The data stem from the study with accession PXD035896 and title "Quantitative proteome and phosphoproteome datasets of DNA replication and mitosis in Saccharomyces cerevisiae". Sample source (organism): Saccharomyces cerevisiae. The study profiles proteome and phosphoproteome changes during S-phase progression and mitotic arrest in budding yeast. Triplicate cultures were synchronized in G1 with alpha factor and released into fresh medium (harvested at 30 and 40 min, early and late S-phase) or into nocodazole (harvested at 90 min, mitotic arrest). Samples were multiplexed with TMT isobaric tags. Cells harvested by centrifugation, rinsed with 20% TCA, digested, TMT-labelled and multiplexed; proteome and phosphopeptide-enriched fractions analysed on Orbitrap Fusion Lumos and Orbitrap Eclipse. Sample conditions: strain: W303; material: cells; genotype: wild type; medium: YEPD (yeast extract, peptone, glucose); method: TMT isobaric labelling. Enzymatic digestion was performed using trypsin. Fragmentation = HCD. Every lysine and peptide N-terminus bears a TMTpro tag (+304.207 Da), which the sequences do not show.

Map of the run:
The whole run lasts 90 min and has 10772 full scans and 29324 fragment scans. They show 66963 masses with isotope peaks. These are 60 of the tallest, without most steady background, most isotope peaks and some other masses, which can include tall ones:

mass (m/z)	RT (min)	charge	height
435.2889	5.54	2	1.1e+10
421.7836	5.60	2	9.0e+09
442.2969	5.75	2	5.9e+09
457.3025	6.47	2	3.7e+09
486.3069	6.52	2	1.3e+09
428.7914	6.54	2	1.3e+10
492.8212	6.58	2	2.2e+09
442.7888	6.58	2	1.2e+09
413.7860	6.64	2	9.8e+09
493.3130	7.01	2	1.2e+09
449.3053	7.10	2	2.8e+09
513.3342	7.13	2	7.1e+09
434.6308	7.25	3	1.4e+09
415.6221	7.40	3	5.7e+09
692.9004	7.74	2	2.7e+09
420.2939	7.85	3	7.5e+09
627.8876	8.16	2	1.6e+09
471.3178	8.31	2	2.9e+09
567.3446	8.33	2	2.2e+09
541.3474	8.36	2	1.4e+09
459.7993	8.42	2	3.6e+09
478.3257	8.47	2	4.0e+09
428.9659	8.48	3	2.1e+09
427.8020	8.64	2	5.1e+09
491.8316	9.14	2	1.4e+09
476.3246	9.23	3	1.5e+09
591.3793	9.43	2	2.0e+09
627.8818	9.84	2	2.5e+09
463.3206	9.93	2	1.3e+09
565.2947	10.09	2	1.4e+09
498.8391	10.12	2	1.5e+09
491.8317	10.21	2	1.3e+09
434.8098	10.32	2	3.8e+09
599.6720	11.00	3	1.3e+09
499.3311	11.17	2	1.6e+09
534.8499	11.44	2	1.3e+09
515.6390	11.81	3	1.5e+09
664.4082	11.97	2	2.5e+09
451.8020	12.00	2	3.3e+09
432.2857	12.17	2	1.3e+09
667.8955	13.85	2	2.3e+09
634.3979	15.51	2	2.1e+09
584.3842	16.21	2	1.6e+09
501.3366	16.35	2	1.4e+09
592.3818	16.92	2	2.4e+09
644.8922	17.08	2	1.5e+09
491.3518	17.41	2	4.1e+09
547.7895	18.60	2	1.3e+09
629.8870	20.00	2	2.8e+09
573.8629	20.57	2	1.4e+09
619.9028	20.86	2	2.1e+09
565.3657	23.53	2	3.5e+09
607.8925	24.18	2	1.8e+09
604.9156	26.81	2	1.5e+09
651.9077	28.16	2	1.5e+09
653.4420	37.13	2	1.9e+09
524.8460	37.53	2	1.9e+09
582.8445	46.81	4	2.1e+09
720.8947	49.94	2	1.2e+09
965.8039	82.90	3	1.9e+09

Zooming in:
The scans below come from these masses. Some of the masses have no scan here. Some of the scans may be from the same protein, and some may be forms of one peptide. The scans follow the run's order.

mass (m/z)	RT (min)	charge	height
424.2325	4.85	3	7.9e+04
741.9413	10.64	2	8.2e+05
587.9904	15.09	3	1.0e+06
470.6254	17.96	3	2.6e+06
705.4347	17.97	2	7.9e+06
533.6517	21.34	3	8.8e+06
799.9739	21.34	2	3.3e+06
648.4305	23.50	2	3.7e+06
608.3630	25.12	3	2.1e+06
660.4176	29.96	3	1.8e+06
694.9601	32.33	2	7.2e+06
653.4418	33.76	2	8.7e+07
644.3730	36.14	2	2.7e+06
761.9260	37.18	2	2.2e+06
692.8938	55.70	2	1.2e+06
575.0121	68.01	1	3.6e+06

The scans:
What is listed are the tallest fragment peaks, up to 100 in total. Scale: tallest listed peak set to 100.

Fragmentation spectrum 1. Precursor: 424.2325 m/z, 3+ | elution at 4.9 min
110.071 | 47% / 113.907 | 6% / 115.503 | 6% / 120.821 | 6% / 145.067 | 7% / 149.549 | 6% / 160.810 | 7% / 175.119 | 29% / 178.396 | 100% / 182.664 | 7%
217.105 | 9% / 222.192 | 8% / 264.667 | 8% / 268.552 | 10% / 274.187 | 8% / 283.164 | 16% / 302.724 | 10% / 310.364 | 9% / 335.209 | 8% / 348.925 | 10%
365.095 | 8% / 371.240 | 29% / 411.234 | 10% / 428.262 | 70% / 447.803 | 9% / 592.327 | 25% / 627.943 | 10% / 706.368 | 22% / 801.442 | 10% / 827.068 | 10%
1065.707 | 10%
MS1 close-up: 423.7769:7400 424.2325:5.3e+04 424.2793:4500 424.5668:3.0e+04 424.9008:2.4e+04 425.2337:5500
Rank 1: TADNHGPVR (confidence 95%)
Annotated peaks:
imm. H: 110.071
y1+: 175.119
y2+: 274.187
y5++: 283.164
y3+: 371.240
y4-NH3+: 411.234
y4+: 428.262
b3+: 592.327
b4+: 706.368

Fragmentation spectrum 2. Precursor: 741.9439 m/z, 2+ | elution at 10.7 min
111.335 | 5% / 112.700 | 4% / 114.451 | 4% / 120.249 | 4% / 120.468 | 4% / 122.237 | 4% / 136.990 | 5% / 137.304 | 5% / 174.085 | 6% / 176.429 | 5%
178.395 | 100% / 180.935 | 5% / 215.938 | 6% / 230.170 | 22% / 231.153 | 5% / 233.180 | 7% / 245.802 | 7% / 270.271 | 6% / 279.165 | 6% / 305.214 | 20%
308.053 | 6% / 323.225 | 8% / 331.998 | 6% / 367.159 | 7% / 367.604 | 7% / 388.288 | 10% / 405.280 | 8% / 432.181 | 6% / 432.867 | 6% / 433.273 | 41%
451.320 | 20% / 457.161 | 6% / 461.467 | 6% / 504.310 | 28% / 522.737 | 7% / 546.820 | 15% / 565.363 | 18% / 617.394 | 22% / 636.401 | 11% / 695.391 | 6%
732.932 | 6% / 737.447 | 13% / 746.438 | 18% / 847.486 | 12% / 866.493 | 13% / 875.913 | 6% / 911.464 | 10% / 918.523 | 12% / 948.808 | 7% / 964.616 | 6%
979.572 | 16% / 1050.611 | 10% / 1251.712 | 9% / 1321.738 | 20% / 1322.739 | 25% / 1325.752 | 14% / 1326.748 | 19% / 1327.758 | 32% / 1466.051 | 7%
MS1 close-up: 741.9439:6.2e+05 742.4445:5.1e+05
Rank 1: QAIETANK (confidence 99%)
Annotated peaks:
whole tag: 305.214
a1+: 405.280
b1+: 433.273
y1+: 451.320
b2+: 504.310
y2+: 565.363
b3+: 617.394
y3+: 636.401
prec-H2O++: 732.932
y4+: 737.447
b4+: 746.438
b5+: 847.486
y5+: 866.493
b6+: 918.523
y6+: 979.572
y7+: 1050.611

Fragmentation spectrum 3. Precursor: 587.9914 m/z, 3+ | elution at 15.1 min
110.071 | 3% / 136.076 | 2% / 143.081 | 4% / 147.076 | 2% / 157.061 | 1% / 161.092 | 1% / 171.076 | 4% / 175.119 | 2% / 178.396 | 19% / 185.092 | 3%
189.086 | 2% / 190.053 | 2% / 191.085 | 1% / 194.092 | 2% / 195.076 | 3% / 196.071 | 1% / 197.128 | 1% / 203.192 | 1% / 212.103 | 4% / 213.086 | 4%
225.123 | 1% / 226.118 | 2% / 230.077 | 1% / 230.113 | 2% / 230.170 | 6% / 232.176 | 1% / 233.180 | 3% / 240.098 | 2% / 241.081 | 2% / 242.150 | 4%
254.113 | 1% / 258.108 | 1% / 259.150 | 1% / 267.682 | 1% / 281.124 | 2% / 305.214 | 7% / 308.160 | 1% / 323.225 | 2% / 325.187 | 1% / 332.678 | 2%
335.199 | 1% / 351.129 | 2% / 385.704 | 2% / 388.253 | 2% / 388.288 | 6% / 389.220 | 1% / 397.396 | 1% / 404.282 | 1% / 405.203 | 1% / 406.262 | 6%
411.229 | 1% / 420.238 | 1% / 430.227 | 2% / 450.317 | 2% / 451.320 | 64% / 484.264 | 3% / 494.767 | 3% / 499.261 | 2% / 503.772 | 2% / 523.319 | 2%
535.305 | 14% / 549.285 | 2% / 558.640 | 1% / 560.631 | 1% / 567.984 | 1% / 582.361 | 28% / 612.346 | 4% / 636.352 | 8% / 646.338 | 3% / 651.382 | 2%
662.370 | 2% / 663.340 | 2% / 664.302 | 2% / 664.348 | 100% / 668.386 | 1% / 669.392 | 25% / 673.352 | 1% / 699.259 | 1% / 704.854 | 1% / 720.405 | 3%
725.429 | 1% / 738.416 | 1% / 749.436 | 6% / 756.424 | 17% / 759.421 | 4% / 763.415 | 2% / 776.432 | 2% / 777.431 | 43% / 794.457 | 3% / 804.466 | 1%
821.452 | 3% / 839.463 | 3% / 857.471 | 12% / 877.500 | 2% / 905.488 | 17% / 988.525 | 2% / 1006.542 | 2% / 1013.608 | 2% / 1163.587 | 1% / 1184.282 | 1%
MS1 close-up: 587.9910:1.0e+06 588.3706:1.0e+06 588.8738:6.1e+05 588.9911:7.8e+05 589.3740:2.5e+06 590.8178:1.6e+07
Rank 1: TEELQTSSMK (confidence 99%)
Annotated peaks:
internal TS-CO: 161.092
internal TS-H2O: 171.076
internal TS: 189.086
internal QT-H2O: 212.103
internal QT: 230.113
internal LQ: 242.150
whole tag: 305.214
y3++: 335.199
b1+: 406.262
y5-H2O++: 420.238
internal LQTS: 430.227
y1+: 451.320
y6-H2O++: 484.264
b2+: 535.305
y2+: 582.361
a3+: 636.352
b3-H2O+: 646.338
y3-H2O+: 651.382
b3+: 664.348
y3+: 669.392
y4-H2O+: 738.416
a4+: 749.436
y4+: 756.424
b4-H2O+: 759.421
b4+: 777.431
y5-H2O+: 839.463
y5+: 857.471
a5+: 877.500
b5+: 905.488
b6-H2O+: 988.525
b6+: 1006.542

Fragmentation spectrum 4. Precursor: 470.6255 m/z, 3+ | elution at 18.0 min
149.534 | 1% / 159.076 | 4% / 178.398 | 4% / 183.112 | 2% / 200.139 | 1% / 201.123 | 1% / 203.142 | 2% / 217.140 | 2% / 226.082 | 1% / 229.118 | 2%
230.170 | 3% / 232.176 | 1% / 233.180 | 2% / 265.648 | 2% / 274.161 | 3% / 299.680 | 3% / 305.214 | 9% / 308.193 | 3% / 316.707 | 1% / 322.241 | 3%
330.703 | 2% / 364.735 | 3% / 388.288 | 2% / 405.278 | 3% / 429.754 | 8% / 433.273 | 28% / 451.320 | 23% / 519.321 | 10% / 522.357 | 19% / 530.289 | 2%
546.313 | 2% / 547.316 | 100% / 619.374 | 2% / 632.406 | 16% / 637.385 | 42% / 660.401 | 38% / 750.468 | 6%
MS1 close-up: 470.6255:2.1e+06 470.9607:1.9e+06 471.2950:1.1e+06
Rank 1: QNLIDAK (confidence 99%)
Annotated peaks:
internal ID-CO: 201.123
internal ID: 229.118
whole tag: 305.214
a1+: 405.278
b1+: 433.273
y1+: 451.320
a2+: 519.321
y2+: 522.357
b2-NH3+: 530.289
b2+: 547.316
y3-H2O+: 619.374
a3+: 632.406
y3+: 637.385
b3+: 660.401
y4+: 750.468

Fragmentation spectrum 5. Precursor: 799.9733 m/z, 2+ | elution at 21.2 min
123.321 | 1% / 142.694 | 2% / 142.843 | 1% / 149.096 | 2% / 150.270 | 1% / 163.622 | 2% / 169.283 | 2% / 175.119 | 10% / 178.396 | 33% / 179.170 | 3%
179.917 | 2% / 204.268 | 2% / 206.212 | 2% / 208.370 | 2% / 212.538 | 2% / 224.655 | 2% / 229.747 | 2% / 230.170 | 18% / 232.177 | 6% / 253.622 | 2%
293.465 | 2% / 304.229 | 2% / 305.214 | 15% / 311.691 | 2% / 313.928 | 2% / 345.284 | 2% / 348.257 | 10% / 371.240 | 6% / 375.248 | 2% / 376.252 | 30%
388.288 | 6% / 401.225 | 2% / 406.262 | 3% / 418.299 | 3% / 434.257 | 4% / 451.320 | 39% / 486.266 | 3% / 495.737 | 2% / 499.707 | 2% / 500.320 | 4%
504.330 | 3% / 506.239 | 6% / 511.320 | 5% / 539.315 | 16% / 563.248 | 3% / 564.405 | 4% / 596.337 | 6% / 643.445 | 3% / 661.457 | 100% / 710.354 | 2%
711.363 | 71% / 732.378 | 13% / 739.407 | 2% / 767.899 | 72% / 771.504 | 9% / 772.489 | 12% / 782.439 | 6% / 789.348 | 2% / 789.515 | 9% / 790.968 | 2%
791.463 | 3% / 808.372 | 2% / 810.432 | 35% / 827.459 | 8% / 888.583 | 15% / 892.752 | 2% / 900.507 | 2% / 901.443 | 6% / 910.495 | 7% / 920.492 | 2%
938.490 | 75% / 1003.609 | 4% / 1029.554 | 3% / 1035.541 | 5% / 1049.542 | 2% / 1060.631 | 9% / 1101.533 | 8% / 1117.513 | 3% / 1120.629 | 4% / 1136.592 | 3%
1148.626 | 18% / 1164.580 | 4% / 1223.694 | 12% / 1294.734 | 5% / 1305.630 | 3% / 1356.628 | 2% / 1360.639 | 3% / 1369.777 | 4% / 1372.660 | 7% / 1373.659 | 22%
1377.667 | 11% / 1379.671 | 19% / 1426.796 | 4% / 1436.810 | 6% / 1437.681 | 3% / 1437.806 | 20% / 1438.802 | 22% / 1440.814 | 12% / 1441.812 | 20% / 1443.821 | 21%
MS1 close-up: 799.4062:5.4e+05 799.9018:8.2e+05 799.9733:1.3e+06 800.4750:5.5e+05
Rank 1: AYGDVQPLK (confidence 99%)
Annotated peaks:
whole tag: 305.214
a1+: 348.257
b1+: 376.252
y1+: 451.320
a2+: 511.320
b2+: 539.315
y2+: 564.405
b3+: 596.337
y3-H2O+: 643.445
y3+: 661.457
b4+: 711.363
y4-H2O+: 771.504
y4-NH3+: 772.489
a5+: 782.439
y4+: 789.515
prec-H2O++: 790.968
prec-NH3++: 791.463
b5+: 810.432
y5+: 888.583
a6+: 910.495
b6+: 938.490
y6+: 1003.609
b7+: 1035.541
y7+: 1060.631
a8+: 1120.629
b8+: 1148.626
y8+: 1223.694

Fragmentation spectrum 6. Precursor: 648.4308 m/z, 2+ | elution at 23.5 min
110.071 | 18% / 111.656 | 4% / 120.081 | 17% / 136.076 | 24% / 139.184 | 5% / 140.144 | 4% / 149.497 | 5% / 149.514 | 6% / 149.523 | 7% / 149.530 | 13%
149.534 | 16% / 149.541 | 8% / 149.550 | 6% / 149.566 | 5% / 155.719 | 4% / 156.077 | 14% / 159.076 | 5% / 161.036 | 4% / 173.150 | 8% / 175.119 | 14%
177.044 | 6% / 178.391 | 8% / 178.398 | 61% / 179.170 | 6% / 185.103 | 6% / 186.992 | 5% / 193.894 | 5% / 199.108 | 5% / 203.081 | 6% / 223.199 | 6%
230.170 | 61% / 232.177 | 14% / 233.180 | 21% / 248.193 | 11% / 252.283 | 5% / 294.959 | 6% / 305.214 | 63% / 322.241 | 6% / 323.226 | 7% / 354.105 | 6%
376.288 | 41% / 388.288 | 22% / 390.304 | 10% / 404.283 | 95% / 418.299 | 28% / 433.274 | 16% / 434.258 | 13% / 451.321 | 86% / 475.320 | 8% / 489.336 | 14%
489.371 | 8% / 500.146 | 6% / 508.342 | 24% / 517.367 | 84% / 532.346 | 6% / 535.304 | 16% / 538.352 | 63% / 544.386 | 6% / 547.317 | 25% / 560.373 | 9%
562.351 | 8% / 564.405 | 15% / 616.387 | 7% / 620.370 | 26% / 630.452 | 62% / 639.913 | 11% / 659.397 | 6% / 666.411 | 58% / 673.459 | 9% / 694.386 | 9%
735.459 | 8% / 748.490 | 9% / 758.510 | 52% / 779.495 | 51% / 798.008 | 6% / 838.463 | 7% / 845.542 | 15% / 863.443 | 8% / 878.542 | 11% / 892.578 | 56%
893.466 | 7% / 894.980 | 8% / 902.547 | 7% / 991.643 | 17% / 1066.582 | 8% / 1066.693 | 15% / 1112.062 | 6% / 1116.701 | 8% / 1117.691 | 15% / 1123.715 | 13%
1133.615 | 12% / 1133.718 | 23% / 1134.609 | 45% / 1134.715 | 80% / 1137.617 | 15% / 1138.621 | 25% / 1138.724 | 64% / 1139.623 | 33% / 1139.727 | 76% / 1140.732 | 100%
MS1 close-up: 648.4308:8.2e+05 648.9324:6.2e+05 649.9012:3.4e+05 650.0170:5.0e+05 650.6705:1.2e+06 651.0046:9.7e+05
Rank 1: VLIASGK (confidence 35%)
Annotated peaks:
whole tag: 305.214
a1+: 376.288
b1+: 404.283
y1+: 451.321
a2+: 489.371
y2+: 508.342
b2+: 517.367
b3+: 630.452
prec-NH3++: 639.913
y4+: 666.411
y5+: 779.495
b6+: 845.542
y6+: 892.578

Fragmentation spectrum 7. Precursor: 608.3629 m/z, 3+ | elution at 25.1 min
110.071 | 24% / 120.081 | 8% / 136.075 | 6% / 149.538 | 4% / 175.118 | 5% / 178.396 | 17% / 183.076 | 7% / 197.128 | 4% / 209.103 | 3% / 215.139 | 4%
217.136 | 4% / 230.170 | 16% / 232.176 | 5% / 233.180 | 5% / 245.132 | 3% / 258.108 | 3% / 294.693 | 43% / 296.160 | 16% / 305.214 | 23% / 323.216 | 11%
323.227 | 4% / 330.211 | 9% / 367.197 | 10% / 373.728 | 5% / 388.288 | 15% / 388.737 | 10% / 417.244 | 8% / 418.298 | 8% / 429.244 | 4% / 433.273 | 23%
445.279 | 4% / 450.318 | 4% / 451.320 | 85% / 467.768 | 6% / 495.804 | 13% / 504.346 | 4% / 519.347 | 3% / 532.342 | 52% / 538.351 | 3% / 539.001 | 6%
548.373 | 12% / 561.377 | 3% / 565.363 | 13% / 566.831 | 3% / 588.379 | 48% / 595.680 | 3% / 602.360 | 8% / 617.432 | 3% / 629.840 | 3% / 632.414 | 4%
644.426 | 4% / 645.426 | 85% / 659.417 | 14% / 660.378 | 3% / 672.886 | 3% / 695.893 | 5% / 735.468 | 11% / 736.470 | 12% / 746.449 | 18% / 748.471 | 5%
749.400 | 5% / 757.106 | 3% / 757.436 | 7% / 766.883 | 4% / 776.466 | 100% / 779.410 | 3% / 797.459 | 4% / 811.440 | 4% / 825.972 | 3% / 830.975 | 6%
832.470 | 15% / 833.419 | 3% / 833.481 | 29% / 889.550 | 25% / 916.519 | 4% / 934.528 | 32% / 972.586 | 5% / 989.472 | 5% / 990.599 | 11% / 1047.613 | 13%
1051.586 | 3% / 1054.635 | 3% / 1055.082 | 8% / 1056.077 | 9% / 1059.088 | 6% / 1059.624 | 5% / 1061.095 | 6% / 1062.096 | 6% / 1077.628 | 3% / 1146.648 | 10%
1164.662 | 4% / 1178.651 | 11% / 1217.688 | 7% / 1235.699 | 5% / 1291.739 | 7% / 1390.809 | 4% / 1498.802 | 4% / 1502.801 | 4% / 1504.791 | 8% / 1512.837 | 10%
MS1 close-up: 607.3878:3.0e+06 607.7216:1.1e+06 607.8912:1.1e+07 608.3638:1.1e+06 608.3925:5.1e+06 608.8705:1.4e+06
Rank 1: QVLMITSSAHK (confidence 99%)
Annotated peaks:
imm. H: 110.071
internal IT-H2O: 197.128
internal AH: 209.103
internal IT: 215.139
internal LM-CO: 217.136
internal LM: 245.132
y2++: 294.693
whole tag: 305.214
y3++: 330.211
y4++: 373.728
y5++: 417.244
b1+: 433.273
y1+: 451.320
y6++: 467.768
a2+: 504.346
b2+: 532.342
y2+: 588.379
prec-H2O+++: 602.360
a3+: 617.432
b3+: 645.426
y3+: 659.417
y4+: 746.449
a4+: 748.471
b4+: 776.466
y5+: 833.481
b5+: 889.550
y6-H2O+: 916.519
y6+: 934.528
b6-H2O+: 972.586
b6+: 990.599
y7+: 1047.613
b7-H2O+: 1059.624
b7+: 1077.628
b8-H2O+: 1146.648
b8+: 1164.662
y8+: 1178.651
b9-H2O+: 1217.688
b9+: 1235.699
y9+: 1291.739
y10+: 1390.809

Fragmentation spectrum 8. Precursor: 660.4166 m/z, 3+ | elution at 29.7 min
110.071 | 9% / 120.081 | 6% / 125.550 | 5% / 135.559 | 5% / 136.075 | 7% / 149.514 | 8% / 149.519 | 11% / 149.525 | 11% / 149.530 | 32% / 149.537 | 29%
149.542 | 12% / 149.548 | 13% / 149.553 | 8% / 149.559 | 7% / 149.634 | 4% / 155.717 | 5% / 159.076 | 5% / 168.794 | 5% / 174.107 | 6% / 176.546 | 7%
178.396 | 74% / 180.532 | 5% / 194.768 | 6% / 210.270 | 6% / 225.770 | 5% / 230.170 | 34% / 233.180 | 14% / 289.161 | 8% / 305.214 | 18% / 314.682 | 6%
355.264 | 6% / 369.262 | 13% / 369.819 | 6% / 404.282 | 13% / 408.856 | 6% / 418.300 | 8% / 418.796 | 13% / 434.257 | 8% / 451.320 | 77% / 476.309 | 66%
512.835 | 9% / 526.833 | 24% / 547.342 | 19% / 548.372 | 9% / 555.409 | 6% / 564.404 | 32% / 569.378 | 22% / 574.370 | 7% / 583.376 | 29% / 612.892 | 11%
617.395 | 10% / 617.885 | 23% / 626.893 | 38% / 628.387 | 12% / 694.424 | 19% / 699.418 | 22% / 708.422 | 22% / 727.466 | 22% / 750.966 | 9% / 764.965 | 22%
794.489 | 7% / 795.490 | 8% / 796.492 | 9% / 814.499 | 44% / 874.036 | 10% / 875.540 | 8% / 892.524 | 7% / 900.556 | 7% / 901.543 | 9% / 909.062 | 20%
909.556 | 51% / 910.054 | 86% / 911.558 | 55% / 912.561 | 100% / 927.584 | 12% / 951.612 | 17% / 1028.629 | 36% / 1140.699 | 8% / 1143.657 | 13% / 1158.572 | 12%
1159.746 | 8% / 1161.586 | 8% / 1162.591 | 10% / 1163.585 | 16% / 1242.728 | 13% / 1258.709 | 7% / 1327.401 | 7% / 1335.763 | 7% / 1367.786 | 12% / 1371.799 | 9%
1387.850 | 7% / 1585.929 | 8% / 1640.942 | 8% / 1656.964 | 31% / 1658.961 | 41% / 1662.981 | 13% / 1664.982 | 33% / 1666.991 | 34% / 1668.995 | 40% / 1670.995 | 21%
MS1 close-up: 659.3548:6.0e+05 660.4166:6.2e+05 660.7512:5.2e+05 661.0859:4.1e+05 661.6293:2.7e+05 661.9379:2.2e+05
Rank 1: KVDTISYIK (confidence 99%)
Annotated peaks:
imm. Y: 136.075
whole tag: 305.214
b1++: 369.262
b2++: 418.796
y1+: 451.320
b3++: 476.309
b4++: 526.833
y2+: 564.404
b5-H2O++: 574.370
b5++: 583.376
b6-H2O++: 617.885
b6++: 626.893
b7-H2O++: 699.418
b7++: 708.422
y3+: 727.466
b8++: 764.965
y4-H2O+: 796.492
y4+: 814.499
y5+: 927.584
b3+: 951.612
y6+: 1028.629
y7+: 1143.657
y8+: 1242.728

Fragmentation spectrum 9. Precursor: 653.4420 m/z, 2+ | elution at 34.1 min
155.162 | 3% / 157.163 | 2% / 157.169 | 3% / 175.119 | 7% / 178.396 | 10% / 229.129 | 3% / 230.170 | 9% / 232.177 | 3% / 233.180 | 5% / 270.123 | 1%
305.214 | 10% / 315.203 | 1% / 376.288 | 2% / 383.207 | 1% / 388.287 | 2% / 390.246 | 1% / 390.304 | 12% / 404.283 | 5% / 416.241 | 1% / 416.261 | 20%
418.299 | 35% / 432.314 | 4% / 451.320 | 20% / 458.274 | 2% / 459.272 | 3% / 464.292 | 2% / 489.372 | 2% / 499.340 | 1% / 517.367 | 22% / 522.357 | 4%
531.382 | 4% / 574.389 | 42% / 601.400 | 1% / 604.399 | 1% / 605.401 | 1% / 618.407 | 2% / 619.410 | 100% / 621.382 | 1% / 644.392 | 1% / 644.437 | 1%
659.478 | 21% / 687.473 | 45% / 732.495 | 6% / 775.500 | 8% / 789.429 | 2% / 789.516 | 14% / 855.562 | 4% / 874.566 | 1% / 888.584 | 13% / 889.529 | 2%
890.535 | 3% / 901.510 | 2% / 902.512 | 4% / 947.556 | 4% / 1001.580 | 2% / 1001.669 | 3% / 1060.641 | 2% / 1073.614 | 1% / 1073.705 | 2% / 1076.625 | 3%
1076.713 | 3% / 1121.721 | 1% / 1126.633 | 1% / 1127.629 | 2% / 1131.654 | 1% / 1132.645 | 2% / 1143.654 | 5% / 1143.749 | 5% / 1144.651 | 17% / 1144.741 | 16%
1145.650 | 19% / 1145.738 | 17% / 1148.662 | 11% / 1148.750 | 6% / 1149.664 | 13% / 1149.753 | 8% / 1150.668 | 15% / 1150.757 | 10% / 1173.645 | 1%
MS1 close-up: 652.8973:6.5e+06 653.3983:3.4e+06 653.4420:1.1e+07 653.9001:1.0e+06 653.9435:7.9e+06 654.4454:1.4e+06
Rank 1: LVGIPAK (confidence 99%)
Annotated peaks:
whole tag: 305.214
a1+: 390.304
b1+: 418.299
y1+: 451.320
a2+: 489.372
b2+: 517.367
y2+: 522.357
b3+: 574.389
y3-H2O+: 601.400
y3+: 619.410
prec-H2O++: 644.437
a4+: 659.478
b4+: 687.473
y4+: 732.495
y5+: 789.516
b6+: 855.562
y6+: 888.584

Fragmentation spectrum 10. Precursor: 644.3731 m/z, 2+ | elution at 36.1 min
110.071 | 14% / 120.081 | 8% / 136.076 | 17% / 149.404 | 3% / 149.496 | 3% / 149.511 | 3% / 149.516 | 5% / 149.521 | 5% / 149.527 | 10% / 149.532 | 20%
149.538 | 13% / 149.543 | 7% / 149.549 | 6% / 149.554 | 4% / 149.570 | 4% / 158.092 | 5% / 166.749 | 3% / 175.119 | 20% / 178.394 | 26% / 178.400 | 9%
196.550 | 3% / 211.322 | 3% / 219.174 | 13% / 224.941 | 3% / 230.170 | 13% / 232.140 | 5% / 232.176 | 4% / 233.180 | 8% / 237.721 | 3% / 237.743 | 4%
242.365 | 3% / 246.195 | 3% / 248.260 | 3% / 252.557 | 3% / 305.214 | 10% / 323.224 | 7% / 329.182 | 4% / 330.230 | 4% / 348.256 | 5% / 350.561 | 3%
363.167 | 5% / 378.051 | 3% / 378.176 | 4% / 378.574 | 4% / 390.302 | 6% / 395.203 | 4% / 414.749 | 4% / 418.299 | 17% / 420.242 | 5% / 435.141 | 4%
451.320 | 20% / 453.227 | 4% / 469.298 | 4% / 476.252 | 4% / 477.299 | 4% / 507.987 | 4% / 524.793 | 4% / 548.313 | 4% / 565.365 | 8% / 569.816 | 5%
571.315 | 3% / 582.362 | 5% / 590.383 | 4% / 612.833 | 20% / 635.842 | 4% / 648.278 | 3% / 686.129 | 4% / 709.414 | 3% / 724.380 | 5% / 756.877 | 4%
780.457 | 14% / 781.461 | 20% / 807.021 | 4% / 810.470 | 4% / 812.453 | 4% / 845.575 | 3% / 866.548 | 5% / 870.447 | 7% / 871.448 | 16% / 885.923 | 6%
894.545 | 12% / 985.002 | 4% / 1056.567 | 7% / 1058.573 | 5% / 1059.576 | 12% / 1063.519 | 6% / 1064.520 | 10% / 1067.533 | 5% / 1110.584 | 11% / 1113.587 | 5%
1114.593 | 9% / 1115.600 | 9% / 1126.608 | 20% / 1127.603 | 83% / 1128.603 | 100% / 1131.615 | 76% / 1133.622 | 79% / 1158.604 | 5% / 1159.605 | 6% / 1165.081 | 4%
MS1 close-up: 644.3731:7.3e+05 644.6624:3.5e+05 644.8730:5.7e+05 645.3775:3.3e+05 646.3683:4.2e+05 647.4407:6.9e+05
Rank 1: unknown

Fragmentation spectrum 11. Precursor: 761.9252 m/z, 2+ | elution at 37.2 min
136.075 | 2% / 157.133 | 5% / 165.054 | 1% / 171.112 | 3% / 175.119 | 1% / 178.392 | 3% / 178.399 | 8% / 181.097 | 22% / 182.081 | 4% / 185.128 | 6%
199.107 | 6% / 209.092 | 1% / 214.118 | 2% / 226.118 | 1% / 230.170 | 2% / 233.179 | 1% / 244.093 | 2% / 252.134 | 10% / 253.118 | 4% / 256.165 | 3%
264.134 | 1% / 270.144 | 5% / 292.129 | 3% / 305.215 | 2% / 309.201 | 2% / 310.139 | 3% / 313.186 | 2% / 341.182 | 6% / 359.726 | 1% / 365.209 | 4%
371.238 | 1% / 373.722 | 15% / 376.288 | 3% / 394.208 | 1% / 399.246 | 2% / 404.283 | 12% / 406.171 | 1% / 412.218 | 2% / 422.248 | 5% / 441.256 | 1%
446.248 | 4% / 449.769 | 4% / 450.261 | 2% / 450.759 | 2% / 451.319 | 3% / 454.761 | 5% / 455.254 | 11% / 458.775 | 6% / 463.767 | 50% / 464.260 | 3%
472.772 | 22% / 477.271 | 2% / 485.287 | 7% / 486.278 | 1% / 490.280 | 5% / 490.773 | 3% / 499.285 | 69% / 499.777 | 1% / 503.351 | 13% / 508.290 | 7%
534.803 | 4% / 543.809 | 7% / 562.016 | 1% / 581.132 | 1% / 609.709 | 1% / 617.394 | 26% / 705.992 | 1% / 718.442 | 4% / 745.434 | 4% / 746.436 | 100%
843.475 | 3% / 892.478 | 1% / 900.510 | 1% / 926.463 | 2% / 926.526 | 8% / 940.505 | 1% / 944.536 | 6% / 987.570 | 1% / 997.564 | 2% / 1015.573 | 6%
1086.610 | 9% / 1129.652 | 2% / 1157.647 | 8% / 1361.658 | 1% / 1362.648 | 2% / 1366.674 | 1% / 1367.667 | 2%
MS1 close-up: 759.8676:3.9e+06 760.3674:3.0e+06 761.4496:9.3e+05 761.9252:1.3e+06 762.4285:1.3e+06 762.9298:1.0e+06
Rank 1: VVNEPTAAALAY (confidence 99%)
Annotated peaks:
imm. Y: 136.075
y1+: 182.081
internal AAA: 214.118
internal PTA-H2O: 252.134
y2+: 253.118
internal AAL: 256.165
internal PTA: 270.144
whole tag: 305.215
internal PTAA: 341.182
a1+: 376.288
b1+: 404.283
internal PTAAA: 412.218
b2+: 503.351
b3+: 617.394
a4+: 718.442
b4+: 746.436
b6-H2O+: 926.526
b6+: 944.536
b7-H2O+: 997.564
b7+: 1015.573
b8+: 1086.610
a9+: 1129.652
b9+: 1157.647

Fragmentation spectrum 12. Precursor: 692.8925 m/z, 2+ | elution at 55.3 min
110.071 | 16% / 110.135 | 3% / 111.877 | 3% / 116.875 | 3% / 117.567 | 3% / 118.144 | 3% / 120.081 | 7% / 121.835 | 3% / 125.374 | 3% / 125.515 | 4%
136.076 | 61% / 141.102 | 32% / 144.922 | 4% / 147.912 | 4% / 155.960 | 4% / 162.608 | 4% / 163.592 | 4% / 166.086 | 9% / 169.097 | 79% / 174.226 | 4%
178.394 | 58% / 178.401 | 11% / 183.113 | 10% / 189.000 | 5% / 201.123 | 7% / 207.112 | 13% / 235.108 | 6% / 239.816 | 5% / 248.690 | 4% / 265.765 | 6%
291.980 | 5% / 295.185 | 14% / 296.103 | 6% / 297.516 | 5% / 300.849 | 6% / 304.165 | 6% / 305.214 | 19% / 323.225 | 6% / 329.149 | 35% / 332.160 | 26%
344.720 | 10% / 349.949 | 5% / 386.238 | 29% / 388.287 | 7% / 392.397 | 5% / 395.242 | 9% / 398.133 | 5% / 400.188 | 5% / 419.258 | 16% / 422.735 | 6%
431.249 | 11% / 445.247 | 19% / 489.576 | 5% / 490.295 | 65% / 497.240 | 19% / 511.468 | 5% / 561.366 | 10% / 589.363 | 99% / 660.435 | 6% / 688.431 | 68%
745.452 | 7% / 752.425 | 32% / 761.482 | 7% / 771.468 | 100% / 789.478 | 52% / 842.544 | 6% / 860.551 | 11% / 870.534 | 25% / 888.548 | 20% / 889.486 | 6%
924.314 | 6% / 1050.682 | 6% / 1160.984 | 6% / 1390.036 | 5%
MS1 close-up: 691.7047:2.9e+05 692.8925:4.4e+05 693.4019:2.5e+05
Rank 1: NAVVTVPAYF (confidence 99%)
Annotated peaks:
imm. F: 120.081
imm. Y: 136.076
internal PA-CO: 141.102
y1+: 166.086
internal PA: 169.097
internal VT-H2O: 183.113
internal VT: 201.123
internal AY-CO: 207.112
internal AY: 235.108
whole tag: 305.214
y2+: 329.149
internal PAY: 332.160
y3+: 400.188
b1+: 419.258
b2+: 490.295
y4+: 497.240
a3+: 561.366
b3+: 589.363
a4+: 660.435
b4+: 688.431
a5+: 761.482
b5-H2O+: 771.468
b5+: 789.478
a6+: 860.551
b6-H2O+: 870.534
b6+: 888.548

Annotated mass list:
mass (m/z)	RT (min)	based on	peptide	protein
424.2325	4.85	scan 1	TADNHGPVR	DDP1
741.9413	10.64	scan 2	QAIETANK	SSC1
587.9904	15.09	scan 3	TEELQTSSMK	SSC1
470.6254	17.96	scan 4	QNLIDAK	DDP1
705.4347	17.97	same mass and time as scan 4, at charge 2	QNLIDAK	DDP1
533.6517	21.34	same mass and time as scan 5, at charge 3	AYGDVQPLK	SAH1
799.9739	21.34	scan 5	AYGDVQPLK	SAH1
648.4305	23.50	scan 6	VLIASGK (only a guess)	SEC31, if the peptide is right
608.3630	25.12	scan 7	QVLMITSSAHK	DDP1
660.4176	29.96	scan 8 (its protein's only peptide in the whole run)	KVDTISYIK	RSN1 (rests on one peptide)
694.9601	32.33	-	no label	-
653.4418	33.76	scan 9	LVGIPAK	SSC1
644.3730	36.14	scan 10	no label	-
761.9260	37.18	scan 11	VVNEPTAAALAY	SSC1 (or a close relative)
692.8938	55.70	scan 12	NAVVTVPAYF	SSC1 (or a close relative)
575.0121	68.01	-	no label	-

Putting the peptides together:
- Scans 1, 4 and 7: 3 peptides of Diphosphoinositol polyphosphate phosphohydrolase DDP1 (DDP1, Q99321). These scans cover residues 4-12, 46-56 and 164-170 of its 188 residues.
- Scans 2, 3, 9, 11 and 12: 5 peptides of Import motor subunit, mitochondrial (SSC1, P0CS90). These scans cover residues 77-83, 165-174, 196-207, 554-561 and 617-626 of its 654 residues. 2 of the peptides could also come from a close relative.